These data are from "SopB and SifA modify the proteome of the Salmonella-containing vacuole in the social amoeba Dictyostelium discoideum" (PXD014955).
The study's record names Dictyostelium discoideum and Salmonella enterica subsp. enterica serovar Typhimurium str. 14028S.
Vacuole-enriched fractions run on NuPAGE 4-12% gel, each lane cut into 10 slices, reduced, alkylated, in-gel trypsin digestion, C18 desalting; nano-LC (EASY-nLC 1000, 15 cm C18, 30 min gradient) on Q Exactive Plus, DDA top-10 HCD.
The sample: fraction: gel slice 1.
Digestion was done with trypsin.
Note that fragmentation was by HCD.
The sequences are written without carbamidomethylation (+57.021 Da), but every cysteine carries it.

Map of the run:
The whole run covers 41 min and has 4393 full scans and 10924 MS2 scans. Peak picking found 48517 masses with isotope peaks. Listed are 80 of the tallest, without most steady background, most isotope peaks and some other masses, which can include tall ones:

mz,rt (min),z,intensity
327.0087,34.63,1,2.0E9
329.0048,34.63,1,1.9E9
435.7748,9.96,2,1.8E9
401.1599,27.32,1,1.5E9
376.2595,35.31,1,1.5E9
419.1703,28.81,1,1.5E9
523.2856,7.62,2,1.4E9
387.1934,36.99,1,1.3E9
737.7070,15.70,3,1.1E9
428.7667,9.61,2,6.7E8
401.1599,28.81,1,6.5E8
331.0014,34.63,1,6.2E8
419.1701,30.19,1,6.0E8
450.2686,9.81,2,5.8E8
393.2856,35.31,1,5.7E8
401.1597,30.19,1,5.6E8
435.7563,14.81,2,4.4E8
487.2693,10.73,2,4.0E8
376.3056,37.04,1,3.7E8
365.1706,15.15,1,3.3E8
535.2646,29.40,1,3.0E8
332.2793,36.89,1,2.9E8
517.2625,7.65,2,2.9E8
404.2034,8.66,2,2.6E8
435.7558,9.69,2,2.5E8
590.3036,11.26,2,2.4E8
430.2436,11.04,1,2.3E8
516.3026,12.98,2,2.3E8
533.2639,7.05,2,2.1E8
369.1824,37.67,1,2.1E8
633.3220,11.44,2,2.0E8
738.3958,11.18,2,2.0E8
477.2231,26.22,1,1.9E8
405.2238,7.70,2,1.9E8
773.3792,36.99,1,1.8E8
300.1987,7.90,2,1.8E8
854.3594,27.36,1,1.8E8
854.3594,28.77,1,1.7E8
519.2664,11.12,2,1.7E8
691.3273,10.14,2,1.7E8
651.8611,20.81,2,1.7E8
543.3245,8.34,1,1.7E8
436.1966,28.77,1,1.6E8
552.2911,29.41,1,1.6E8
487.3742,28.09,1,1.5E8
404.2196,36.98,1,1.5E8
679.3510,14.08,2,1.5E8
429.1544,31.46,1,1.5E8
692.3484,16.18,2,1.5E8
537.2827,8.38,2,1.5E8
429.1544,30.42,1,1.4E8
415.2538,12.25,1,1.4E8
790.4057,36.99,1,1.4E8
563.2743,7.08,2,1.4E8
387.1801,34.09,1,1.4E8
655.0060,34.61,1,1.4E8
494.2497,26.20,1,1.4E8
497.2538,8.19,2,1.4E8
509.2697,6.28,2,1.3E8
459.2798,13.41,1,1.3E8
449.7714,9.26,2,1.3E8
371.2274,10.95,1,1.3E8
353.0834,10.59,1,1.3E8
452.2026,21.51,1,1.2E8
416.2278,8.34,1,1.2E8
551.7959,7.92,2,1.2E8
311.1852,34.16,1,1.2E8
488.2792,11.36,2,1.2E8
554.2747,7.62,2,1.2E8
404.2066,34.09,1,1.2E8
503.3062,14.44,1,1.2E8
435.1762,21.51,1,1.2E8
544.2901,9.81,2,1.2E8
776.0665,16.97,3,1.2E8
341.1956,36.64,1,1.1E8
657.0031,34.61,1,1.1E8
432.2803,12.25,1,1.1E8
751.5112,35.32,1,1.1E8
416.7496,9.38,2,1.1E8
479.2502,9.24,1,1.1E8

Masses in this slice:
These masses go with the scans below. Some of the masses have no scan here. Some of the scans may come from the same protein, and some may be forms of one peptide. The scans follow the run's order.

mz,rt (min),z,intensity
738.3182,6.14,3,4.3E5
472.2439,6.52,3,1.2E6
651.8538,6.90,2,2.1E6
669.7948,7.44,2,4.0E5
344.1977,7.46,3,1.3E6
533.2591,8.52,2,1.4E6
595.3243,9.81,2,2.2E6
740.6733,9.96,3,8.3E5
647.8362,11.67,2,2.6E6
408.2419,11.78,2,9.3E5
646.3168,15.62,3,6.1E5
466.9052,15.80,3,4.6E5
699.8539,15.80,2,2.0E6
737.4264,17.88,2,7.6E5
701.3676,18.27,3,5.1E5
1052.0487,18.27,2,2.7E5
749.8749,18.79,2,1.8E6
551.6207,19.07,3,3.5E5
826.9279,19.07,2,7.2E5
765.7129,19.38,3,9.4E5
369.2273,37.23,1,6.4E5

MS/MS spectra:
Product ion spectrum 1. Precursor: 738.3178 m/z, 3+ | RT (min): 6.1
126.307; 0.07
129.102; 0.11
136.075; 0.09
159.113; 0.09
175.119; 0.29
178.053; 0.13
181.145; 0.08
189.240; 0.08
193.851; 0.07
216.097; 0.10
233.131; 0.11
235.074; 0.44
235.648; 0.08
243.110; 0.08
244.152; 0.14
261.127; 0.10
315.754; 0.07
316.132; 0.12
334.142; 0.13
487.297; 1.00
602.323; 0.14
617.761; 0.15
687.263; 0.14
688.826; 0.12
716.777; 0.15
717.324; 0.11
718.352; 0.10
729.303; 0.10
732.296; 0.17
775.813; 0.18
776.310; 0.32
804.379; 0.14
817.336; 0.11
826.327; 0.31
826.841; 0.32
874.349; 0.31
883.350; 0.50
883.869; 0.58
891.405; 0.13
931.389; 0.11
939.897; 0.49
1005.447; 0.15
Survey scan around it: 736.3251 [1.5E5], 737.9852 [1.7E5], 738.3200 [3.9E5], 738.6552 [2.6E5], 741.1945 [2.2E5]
Annotation: 159.113: a2 | 175.119: y1 | 216.097: int NT | 233.131: int M(ox)L-CO | 235.074: int SM(ox) | 244.152: y4(2+) | 261.127: int M(ox)L | 316.132: b3-H2O | 334.142: b3 | 487.297: y4 | 602.323: y5 | 617.761: y12(2+) | 732.296: y14(2+) | 775.813: y15(2+) | 776.310: y15(2+) M+1 | 804.379: y7 | 817.336: y16-H2O(2+) | 826.327: y16(2+) | 874.349: y17-H2O(2+) | 883.350: y17(2+) | 891.405: y8 | 931.389: y18-NH3(2+) | 939.897: y18(2+) | 1005.447: y9
Suggested sequence: VSM(ox)LNTSNDGGDNSSDDPSKR picked at isotope +1, 99%
From: Myosin-I heavy chain (myoI, Q9U1M8)

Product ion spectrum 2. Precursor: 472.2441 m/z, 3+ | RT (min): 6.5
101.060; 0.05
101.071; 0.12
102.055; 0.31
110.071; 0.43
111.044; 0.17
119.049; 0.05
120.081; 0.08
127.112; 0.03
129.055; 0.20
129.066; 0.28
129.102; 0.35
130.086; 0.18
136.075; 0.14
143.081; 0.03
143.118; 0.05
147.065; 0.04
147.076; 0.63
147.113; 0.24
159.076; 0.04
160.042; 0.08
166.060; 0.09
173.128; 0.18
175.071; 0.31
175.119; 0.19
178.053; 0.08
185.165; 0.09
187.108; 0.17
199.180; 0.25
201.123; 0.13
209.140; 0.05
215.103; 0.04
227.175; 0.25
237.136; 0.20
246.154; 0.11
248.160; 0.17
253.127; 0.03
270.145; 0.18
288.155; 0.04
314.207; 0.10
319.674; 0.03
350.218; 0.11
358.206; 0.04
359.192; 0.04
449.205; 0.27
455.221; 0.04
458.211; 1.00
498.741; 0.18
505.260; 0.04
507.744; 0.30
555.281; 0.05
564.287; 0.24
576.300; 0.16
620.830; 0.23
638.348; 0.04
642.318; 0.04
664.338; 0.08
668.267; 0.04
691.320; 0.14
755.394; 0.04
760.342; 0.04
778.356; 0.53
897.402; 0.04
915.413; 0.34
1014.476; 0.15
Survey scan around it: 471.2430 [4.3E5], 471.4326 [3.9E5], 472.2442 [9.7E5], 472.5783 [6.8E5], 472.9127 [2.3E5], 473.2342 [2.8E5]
Annotation: 101.071: Q immonium | 102.055: E immonium | 110.071: H immonium | 129.102: y1-H2O | 130.086: y1-NH3 | 147.076: a2 | 147.113: y1 | 173.128: int SL-CO | 175.071: b2 | 199.180: int LL-CO | 201.123: int SL | 209.140: int VH-CO | 227.175: int LL | 237.136: int VH | 248.160: y2 | 270.145: b3-H2O | 288.155: b3 | 314.207: int SLL | 350.218: int LVH | 358.206: y3-H2O | 359.192: y3-NH3 | 449.205: y8-H2O(2+) | 458.211: y8(2+) | 498.741: y9-H2O(2+) | 505.260: y4 | 507.744: y9(2+) | 555.281: y10-H2O(2+) | 564.287: y10(2+) | 576.300: y5 | 620.830: y11(2+) | 664.338: y12(2+) | 691.320: y6 | 760.342: y7-H2O | 778.356: y7 | 897.402: y8-H2O | 915.413: y8 | 1014.476: y9
Suggested sequence: SSLLVHSDAEQTK, 99%
From: Myosin-I heavy chain (myoI, Q9U1M8)

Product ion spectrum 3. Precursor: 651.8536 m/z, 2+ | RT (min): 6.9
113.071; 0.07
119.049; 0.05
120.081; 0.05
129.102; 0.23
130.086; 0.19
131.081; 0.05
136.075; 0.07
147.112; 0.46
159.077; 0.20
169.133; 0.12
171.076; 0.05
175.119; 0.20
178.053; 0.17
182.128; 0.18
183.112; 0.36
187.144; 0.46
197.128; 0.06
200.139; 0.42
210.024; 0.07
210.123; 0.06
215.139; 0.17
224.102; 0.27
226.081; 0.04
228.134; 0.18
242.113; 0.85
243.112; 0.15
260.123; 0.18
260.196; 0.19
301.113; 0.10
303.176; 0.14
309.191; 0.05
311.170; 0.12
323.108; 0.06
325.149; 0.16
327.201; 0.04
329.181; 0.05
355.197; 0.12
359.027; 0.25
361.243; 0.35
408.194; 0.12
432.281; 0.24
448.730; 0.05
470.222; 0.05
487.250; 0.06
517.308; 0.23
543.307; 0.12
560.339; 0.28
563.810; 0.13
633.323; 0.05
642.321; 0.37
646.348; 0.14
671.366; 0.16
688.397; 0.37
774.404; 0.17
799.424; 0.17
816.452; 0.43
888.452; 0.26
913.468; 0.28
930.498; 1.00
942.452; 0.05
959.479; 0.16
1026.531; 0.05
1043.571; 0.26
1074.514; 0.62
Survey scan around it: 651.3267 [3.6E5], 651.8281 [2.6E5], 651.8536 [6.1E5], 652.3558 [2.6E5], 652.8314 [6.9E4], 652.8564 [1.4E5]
Annotation: 129.102: y1-H2O | 130.086: y1-NH3 | 131.081: a2 | 147.112: y1 | 159.077: b2 | 187.144: int TL-CO | 197.128: int TL-H2O | 200.139: int LN-CO | 215.139: int TL | 228.134: int LN | 242.113: b3-H2O | 260.123: b3 | 260.196: y2 | 311.170: int TLN-H2O | 329.181: int TLN | 355.197: b4-H2O | 361.243: y3 | 432.281: y4 | 470.222: b5-NH3 | 487.250: b5 | 543.307: y5-NH3 | 560.339: y5 | 563.810: y10-H2O(2+) | 671.366: y6-NH3 | 688.397: y6 | 799.424: y7-NH3 | 816.452: y7 | 913.468: y8-NH3 | 930.498: y8 | 942.452: b9 | 1043.571: y9
Suggested sequence: ASTLNQQQATLK, 99%
From: Myosin-I heavy chain (myoI, Q9U1M8)

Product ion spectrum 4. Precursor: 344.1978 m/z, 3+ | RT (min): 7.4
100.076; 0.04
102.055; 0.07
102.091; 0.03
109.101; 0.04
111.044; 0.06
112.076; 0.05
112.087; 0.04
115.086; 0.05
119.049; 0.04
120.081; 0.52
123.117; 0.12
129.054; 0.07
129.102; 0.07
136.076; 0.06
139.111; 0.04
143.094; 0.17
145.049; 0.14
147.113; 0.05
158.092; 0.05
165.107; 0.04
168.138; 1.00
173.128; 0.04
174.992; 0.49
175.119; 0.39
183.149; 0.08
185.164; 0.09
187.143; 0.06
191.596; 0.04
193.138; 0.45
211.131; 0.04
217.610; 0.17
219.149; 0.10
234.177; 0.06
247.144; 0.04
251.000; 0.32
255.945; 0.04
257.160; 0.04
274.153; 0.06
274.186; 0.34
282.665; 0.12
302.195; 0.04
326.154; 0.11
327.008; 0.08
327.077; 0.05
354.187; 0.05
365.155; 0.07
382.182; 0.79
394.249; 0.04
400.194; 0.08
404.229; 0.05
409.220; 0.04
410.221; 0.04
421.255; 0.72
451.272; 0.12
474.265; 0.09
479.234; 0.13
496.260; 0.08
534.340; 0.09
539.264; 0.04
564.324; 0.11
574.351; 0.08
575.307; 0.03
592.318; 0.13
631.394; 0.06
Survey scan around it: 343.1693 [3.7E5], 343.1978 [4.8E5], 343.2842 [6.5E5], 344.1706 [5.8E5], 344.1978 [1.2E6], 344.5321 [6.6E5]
Annotation: 102.055: a1 | 112.087: R-NH3 immonium | 120.081: F immonium | 158.092: y1-NH3 | 175.119: y1 | 191.596: b3-H2O(2+) | 211.131: y3(2+) | 219.149: int FV-CO | 247.144: int FV | 257.160: y2-NH3 | 274.186: y2 | 382.182: b3-H2O | 394.249: y6(2+) | 400.194: b3 | 404.229: y3-NH3 | 421.255: y3 | 451.272: y7(2+) | 479.234: b4-H2O | 534.340: y4 | 592.318: b5-H2O | 631.394: y5
Suggested sequence: ENRPIFVR, 99%
From: Myosin-I heavy chain (myoI, Q9U1M8)

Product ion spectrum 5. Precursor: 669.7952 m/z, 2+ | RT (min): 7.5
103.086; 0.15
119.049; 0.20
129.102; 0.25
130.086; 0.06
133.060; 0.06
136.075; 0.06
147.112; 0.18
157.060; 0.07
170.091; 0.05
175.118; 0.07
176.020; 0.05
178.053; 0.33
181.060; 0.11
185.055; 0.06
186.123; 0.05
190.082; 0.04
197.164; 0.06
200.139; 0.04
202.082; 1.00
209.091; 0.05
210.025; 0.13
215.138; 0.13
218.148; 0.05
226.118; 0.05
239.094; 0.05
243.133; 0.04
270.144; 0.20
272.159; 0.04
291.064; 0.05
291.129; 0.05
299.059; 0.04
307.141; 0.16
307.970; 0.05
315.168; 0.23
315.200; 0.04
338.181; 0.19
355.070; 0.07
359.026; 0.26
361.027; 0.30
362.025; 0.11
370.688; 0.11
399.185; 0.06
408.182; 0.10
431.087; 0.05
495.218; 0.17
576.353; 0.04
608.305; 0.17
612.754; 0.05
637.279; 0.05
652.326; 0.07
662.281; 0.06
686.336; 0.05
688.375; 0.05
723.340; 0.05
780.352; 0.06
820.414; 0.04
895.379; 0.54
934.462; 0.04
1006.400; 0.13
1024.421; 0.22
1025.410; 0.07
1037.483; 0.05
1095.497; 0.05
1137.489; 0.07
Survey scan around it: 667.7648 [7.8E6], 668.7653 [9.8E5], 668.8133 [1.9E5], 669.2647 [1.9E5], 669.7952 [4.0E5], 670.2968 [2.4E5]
Annotation: 129.102: y1-H2O | 130.086: y1-NH3 | 147.112: y1 | 185.055: b2-NH3 | 202.082: b2 | 215.138: int LE-CO | 243.133: int LE | 307.141: y2 | 315.168: b3 | 495.218: y4 | 608.305: y5 | 780.352: y7 | 895.379: y8 | 1006.400: y9-H2O | 1024.421: y9
Suggested sequence: SNLEN(deam)GDISTCK, 99%
From: Myosin-I heavy chain (myoI, Q9U1M8)

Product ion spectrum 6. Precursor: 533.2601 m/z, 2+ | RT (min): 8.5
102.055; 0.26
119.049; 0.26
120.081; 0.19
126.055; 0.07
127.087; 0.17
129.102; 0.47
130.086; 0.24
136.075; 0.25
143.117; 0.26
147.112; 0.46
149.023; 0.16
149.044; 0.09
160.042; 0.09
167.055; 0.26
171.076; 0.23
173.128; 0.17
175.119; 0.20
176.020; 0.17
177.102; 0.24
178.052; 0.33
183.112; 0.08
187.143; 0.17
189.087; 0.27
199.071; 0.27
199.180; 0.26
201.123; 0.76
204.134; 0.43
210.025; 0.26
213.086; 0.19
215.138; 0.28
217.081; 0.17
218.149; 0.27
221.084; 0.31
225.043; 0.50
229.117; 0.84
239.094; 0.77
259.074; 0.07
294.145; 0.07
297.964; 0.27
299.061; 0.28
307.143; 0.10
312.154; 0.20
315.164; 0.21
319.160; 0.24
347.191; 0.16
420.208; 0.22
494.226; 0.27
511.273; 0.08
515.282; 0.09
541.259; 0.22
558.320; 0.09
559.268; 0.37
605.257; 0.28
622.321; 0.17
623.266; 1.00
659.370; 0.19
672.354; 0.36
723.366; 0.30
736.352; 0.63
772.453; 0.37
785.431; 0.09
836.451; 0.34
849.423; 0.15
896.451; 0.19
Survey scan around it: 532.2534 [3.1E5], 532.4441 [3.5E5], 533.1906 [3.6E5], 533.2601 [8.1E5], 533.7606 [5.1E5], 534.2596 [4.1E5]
Annotation: 102.055: a1 | 129.102: y1-H2O | 130.086: y1-NH3 | 147.112: y1 | 189.087: a2 | 199.071: b2-H2O | 201.123: y2-NH3 | 217.081: b2 | 218.149: y2 | 312.154: b3-H2O | 347.191: y3 | 494.226: y4 | 559.268: y5-CH4SO | 605.257: y5-H2O | 623.266: y5 | 672.354: y6-CH4SO | 736.352: y6 | 785.431: y7-CH4SO
Suggested sequence: ESLIEM(ox)EAK, 99%
From: Myosin-I heavy chain (myoI, Q9U1M8)

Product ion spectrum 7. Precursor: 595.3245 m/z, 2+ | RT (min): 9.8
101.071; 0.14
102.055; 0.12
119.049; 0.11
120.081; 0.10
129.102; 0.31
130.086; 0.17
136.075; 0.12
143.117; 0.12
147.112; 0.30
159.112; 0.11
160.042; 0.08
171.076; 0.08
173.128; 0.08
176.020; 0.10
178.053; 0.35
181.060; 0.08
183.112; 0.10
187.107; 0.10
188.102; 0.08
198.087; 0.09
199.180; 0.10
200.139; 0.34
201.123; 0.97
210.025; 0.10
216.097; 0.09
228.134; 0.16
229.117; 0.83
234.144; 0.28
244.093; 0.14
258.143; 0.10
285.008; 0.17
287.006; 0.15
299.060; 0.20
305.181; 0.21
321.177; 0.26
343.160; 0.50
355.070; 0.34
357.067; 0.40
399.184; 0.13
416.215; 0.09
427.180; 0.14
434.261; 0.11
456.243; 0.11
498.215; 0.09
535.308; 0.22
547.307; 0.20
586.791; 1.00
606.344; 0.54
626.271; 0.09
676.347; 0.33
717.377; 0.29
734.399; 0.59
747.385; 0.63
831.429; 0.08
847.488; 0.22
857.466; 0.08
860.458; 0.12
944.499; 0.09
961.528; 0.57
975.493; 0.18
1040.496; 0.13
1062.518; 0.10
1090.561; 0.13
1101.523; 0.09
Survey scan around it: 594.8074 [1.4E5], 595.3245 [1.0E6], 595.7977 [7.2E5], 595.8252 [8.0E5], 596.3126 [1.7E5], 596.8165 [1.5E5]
Annotation: 101.071: Q immonium | 102.055: E immonium | 129.102: y1-H2O | 130.086: y1-NH3 | 147.112: y1 | 200.139: int NL-CO | 201.123: a2 | 228.134: int NL | 229.117: b2 | 234.144: y2 | 244.093: int EN | 321.177: y3 | 343.160: b3 | 434.261: y4 | 456.243: b4 | 535.308: y5 | 606.344: y6 | 717.377: y7-NH3 | 734.399: y7 | 847.488: y8 | 944.499: y9-NH3 | 961.528: y9 | 1090.561: y10
Suggested sequence: VENLQATLSSK, 99%
From: Myosin-I heavy chain (myoI, Q9U1M8)
Looks chimeric with: QSDLAEIEASK (2+, m/z 595.80): 216.097: b2 | 305.181: y3 | 547.307: y5 | 676.347: y6 | 747.385: y7 | 975.493: y9

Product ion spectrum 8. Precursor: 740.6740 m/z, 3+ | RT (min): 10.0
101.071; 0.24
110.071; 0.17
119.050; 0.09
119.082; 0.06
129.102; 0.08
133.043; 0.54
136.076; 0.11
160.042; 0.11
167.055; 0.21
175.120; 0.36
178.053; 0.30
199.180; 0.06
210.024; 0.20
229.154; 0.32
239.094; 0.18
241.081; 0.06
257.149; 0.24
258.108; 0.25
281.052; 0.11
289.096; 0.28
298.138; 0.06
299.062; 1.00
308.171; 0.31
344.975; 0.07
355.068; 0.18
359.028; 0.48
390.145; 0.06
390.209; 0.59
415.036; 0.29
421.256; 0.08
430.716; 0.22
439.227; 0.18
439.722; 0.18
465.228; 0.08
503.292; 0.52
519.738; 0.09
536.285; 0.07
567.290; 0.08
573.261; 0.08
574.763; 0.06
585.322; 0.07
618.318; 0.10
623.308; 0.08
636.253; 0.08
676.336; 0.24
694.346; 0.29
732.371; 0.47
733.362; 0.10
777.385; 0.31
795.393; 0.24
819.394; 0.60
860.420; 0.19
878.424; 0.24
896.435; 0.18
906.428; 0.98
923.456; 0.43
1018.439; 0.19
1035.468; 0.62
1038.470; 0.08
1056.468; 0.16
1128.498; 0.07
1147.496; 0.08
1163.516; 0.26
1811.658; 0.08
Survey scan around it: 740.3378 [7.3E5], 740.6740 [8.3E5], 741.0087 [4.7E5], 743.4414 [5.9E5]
Annotation: 101.071: Q immonium | 110.071: H immonium | 133.043: C(cam) immonium | 175.120: y1 | 258.108: int QE | 289.096: int CQ | 308.171: b3 | 390.145: int TCQ | 390.209: y3 | 421.256: b4 | 439.722: b9-H2O(2+) | 503.292: y4 | 519.738: b10-H2O(2+) | 536.285: b5 | 573.261: y10-H2O(2+) | 618.318: y5 | 623.308: b6 | 676.336: b7-H2O | 694.346: b7 | 732.371: y6 | 777.385: b8-H2O | 795.393: b8 | 819.394: y7 | 878.424: b9-H2O | 896.435: b9 | 906.428: y8 | 1018.439: y9-NH3 | 1035.468: y9 | 1038.470: b10-H2O | 1056.468: b10 | 1163.516: y10
Suggested sequence: GLHIDSATTCQESSNDLSQR picked at isotope +1, 99%
From: Myosin-I heavy chain (myoI, Q9U1M8)

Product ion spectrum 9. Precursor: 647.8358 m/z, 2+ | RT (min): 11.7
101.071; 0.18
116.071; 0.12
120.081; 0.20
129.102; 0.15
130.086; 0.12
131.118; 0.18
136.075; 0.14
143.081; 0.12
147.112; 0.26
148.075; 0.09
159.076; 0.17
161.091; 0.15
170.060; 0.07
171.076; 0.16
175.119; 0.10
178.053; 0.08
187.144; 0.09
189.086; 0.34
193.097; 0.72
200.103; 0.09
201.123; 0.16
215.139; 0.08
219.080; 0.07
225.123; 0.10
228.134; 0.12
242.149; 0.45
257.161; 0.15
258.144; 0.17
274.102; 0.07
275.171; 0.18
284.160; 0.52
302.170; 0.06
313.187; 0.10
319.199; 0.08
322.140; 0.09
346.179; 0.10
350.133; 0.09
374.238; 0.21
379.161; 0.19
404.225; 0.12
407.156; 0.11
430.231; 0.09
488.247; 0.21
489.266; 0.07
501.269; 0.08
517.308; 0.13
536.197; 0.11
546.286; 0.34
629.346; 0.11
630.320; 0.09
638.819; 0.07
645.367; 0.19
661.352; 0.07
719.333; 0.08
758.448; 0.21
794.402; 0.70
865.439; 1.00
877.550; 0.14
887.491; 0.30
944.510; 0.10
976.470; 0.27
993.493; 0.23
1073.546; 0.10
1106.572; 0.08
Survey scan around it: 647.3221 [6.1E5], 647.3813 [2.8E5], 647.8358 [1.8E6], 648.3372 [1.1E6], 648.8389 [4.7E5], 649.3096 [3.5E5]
Annotation: 101.071: Q immonium | 120.081: F immonium | 129.102: y1-H2O | 130.086: y1-NH3 | 147.112: y1 | 159.076: int TG | 161.091: a2 | 171.076: b2-H2O | 187.144: int TL-CO | 189.086: b2 | 200.103: int QA | 215.139: int TL | 228.134: int VQ | 242.149: int LQ | 257.161: y2-H2O | 258.144: y2-NH3 | 274.102: int TGD | 275.171: y2 | 284.160: b3-H2O | 302.170: b3 | 313.187: int LQA | 374.238: y3 | 430.231: b4 | 488.247: y9-H2O(2+) | 489.266: y4 | 501.269: b5 | 546.286: y5 | 630.320: b6-H2O | 794.402: y7 | 865.439: y8 | 976.470: y9-NH3 | 993.493: y9 | 1106.572: y10
Suggested sequence: STLQAFTGDVQK, 99%
From: Myosin-I heavy chain (myoI, Q9U1M8)

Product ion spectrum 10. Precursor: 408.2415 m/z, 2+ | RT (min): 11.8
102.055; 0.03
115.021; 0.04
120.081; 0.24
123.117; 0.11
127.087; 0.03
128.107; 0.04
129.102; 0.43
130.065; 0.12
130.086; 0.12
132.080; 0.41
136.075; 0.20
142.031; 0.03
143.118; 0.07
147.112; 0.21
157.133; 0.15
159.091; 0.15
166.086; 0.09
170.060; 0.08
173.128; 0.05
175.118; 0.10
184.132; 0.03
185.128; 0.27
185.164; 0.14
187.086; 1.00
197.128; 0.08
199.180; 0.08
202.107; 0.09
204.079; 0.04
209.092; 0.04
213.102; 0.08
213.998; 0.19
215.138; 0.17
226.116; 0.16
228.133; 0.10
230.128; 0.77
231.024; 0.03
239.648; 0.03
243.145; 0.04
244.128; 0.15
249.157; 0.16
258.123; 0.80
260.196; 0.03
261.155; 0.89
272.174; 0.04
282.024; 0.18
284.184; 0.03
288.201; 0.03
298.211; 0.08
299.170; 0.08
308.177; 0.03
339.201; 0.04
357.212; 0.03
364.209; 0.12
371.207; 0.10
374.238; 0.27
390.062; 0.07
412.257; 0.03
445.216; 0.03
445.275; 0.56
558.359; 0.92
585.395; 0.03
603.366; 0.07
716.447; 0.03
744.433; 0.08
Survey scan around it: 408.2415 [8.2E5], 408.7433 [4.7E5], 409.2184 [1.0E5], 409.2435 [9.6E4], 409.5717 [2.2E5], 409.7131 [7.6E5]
Annotation: 129.102: y1-H2O | 130.086: y1-NH3 | 147.112: y1 | 157.133: int LA-CO | 159.091: W immonium | 185.128: int LA | 228.133: int IN | 230.128: a2 | 243.145: y2-H2O | 244.128: y2-NH3 | 258.123: b2 | 261.155: y2 | 298.211: int LAI | 299.170: int AIN | 357.212: y3-NH3 | 364.209: y6-NH3(2+) | 371.207: b3 | 374.238: y3 | 412.257: int LAIN | 445.275: y4 | 558.359: y5 | 744.433: y6
Suggested sequence: AWLAINK, 99%
From: Myosin-I heavy chain (myoI, Q9U1M8)

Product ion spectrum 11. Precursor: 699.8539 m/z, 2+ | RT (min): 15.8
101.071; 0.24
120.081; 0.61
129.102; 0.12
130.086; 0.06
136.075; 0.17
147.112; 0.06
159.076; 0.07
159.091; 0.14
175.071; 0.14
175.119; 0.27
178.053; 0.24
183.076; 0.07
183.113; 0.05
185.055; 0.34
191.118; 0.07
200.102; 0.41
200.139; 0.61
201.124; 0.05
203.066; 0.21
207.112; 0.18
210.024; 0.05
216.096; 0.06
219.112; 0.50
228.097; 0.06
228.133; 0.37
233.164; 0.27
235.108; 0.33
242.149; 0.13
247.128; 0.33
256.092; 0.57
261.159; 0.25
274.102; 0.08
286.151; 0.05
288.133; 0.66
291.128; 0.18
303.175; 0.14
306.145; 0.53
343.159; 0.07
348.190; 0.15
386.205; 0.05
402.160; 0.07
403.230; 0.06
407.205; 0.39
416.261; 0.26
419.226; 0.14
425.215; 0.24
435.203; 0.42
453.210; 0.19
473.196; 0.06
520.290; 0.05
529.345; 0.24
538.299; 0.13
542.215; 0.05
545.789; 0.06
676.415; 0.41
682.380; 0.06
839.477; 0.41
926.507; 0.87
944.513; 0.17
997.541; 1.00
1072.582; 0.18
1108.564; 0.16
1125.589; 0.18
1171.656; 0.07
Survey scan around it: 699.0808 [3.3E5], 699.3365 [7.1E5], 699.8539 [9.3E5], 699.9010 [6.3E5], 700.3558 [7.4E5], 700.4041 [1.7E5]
Annotation: 101.071: Q immonium | 120.081: F immonium | 136.075: Y immonium | 159.076: int SA | 175.071: a2 | 175.119: y1 | 185.055: b2-H2O | 200.102: int AQ | 203.066: b2 | 233.164: int FI-CO | 242.149: int LQ | 256.092: b3-H2O | 261.159: int FI | 274.102: b3 | 286.151: y2-NH3 | 303.175: y2 | 402.160: b4 | 416.261: y3 | 473.196: b5 | 529.345: y4 | 542.215: b6-H2O | 676.415: y5 | 839.477: y6 | 926.507: y7 | 997.541: y8 | 1108.564: y9-NH3 | 1125.589: y9
Suggested sequence: DSAQASYFILQR, 99%
From: Myosin-I heavy chain (myoI, Q9U1M8)

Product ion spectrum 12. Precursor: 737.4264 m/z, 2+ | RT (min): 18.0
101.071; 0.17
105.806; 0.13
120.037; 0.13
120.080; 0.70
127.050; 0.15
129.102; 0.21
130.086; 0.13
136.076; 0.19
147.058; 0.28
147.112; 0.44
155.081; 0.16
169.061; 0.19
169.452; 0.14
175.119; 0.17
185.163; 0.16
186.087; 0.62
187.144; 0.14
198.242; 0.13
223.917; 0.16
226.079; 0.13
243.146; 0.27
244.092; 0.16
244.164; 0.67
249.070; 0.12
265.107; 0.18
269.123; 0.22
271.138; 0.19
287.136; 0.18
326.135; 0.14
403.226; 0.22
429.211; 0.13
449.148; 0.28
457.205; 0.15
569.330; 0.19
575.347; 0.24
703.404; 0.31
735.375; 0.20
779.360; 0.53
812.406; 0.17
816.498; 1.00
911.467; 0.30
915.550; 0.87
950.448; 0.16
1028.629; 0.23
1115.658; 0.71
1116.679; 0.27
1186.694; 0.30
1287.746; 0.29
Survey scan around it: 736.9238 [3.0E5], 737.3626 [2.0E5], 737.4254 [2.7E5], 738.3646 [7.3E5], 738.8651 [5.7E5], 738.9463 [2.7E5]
Annotation: 101.071: Q immonium | 169.061: b2-NH3 | 175.119: y1 | 186.087: b2 | 269.123: b3-H2O | 287.136: b3 | 575.347: y5 | 703.404: y6 | 816.498: y7 | 915.550: y8 | 1028.629: y9 | 1115.658: y10 | 1186.694: y11 | 1287.746: y12
Suggested sequence: GQTASLVIQSIISR picked at isotope +1, 99%
From: Myosin-I heavy chain (myoI, Q9U1M8)

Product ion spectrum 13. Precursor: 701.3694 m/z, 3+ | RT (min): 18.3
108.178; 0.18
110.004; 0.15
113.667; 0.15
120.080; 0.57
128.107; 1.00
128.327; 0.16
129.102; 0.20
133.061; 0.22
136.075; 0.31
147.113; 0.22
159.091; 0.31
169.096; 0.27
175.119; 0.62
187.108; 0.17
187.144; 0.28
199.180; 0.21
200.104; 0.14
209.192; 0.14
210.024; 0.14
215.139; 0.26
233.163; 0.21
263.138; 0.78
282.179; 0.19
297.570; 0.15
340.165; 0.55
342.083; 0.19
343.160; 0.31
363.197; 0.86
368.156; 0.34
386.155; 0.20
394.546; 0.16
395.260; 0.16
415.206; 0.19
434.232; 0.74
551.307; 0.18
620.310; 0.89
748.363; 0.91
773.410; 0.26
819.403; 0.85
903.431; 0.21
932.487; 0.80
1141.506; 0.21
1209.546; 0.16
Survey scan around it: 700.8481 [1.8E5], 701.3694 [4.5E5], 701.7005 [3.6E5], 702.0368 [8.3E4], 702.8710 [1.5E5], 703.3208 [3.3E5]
Annotation: 159.091: W immonium | 169.096: int PA | 175.119: y1 | 187.108: int VS | 187.144: a2 | 200.104: int AQ | 215.139: b2 | 282.179: int PAI | 363.197: y3 | 434.232: y4 | 551.307: b6-H2O | 620.310: y5 | 748.363: y6 | 819.403: y7 | 932.487: y8
Suggested sequence: LTVSPAIGTDSQLAQWASTR, 90%
From: Myosin-I heavy chain (myoI, Q9U1M8)

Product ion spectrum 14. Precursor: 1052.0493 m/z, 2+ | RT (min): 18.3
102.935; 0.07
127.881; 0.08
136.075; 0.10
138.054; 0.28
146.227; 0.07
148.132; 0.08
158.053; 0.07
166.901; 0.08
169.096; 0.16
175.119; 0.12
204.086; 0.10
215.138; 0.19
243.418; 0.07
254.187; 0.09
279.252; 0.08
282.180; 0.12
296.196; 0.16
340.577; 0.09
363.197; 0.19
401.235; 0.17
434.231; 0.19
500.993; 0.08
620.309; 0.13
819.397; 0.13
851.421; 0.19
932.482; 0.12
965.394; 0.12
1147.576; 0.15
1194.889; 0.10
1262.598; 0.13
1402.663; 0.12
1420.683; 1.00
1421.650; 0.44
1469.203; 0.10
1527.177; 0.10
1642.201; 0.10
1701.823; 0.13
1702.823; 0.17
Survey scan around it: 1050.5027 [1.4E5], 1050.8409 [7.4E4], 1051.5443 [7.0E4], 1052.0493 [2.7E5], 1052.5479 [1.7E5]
Annotation: 169.096: int PA | 175.119: y1 | 215.138: b2 | 282.180: int PAI | 296.196: b3-H2O | 363.197: y3 | 401.235: b4 | 434.231: y4 | 620.309: y5 | 819.397: y7 | 851.421: y16(2+) | 932.482: y8 | 1147.576: y10 | 1262.598: y11 | 1402.663: y13-H2O | 1420.683: y13 | 1701.823: y16 | 1702.823: y16 M+1
Suggested sequence: LTVSPAIGTDSQLAQWASTR picked at isotope +1, 99%
From: Myosin-I heavy chain (myoI, Q9U1M8)

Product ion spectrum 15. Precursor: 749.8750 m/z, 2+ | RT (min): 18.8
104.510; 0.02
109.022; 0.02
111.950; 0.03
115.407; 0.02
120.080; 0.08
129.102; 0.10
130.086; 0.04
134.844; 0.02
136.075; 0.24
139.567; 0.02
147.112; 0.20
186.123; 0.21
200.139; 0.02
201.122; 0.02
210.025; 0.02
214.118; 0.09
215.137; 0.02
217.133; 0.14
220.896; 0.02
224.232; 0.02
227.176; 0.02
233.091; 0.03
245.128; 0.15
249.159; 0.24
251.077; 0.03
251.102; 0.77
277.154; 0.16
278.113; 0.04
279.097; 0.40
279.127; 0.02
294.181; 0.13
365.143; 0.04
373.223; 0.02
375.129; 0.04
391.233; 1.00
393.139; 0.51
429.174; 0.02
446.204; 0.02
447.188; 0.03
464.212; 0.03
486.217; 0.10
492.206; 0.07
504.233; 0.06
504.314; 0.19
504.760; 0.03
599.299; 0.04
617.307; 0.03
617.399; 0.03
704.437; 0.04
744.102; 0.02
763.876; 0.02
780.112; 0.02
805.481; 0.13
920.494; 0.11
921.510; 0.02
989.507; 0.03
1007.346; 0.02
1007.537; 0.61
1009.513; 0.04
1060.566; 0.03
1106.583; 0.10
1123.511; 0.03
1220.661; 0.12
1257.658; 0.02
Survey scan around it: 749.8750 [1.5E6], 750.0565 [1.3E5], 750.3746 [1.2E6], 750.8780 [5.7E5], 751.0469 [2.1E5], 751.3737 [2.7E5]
Annotation: 120.080: F immonium | 129.102: y1-H2O | 130.086: y1-NH3 | 136.075: Y immonium | 147.112: y1 | 186.123: int NV-CO | 201.122: int SL | 214.118: int NV | 217.133: int PF-CO | 227.176: int LL | 245.128: int PF | 251.102: a2 | 277.154: y2-NH3 | 278.113: int YN | 279.097: b2 | 294.181: y2 | 365.143: a3 | 373.223: y3-H2O | 375.129: b3-H2O | 391.233: y3 | 393.139: b3 | 464.212: a4 | 492.206: b4 | 504.314: y4 | 617.399: y5 | 704.437: y6 | 805.481: y7 | 920.494: y8 | 1007.537: y9 | 1220.661: y11
Suggested sequence: DYNVSDTSLLPFK, 99%
From: Myosin-I heavy chain (myoI, Q9U1M8)

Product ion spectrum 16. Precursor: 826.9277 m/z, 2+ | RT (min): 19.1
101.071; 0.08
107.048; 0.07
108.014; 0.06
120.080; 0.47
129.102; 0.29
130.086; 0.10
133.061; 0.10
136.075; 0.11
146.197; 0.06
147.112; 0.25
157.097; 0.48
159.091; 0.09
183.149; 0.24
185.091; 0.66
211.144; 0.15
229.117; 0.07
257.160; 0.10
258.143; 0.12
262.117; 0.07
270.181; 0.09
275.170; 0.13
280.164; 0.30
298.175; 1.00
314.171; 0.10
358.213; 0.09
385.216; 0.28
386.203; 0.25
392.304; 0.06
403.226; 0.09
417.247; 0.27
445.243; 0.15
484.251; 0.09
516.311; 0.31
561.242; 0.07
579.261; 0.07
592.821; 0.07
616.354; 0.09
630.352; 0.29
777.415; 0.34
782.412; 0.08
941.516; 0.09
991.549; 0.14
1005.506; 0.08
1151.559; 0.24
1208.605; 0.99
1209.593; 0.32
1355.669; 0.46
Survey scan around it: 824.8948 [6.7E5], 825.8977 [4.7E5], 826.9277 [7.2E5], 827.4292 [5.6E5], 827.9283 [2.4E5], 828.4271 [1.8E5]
Annotation: 101.071: Q immonium | 120.080: F immonium | 129.102: y1-H2O | 130.086: y1-NH3 | 147.112: y1 | 157.097: a2 | 183.149: int PL-CO | 185.091: b2 | 211.144: int PL | 257.160: y2-H2O | 258.143: y2-NH3 | 262.117: int FN | 270.181: a3 | 275.170: y2 | 280.164: b3-H2O | 298.175: b3 | 358.213: int PLF | 385.216: y3-H2O | 386.203: y3-NH3 | 403.226: y3 | 417.247: a4 | 445.243: b4 | 484.251: b5-H2O | 516.311: y4 | 630.352: y5 | 777.415: y6 | 991.549: y8 | 1208.605: y10 | 1355.669: y11
Suggested sequence: SPLFGCTLFNIQQK, 99%
From: Myosin-I heavy chain (myoI, Q9U1M8)

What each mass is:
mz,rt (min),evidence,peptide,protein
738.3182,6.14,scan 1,VSM(ox)LNTSNDGGDNSSDDPSKR picked at isotope +1,myoI
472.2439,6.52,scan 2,SSLLVHSDAEQTK,myoI
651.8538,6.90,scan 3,ASTLNQQQATLK,myoI
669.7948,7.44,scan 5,SNLEN(deam)GDISTCK,myoI
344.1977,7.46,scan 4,ENRPIFVR,myoI
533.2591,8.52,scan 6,ESLIEM(ox)EAK,myoI
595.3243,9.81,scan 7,VENLQATLSSK,myoI
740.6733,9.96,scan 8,GLHIDSATTCQESSNDLSQR picked at isotope +1,myoI
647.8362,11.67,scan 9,STLQAFTGDVQK,myoI
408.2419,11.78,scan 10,AWLAINK,myoI
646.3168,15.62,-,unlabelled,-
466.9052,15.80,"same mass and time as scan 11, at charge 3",DSAQASYFILQR,myoI
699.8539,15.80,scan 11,DSAQASYFILQR,myoI
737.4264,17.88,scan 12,GQTASLVIQSIISR picked at isotope +1,myoI
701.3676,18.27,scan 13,LTVSPAIGTDSQLAQWASTR,myoI
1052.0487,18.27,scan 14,LTVSPAIGTDSQLAQWASTR picked at isotope +1,myoI
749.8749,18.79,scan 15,DYNVSDTSLLPFK,myoI
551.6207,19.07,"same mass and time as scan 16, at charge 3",SPLFGCTLFNIQQK,myoI
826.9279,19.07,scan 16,SPLFGCTLFNIQQK,myoI
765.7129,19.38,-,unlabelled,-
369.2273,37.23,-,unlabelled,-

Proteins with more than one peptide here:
- Scans 1, 2, 3, 4, 5, 6, 7, 8, 9, 10, 11, 12, 13, 14, 15 and 16: 15 peptides of Myosin-I heavy chain (myoI, Q9U1M8). These scans cover residues 1162-1174, 1282-1293, 1314-1321, 1331-1350, 1388-1398, 1593-1604, 1628-1640, 1823-1863, 1870-1881, 1901-1909, 1933-1946, 2052-2063, 2267-2280 and 2286-2292 of its 2357 residues.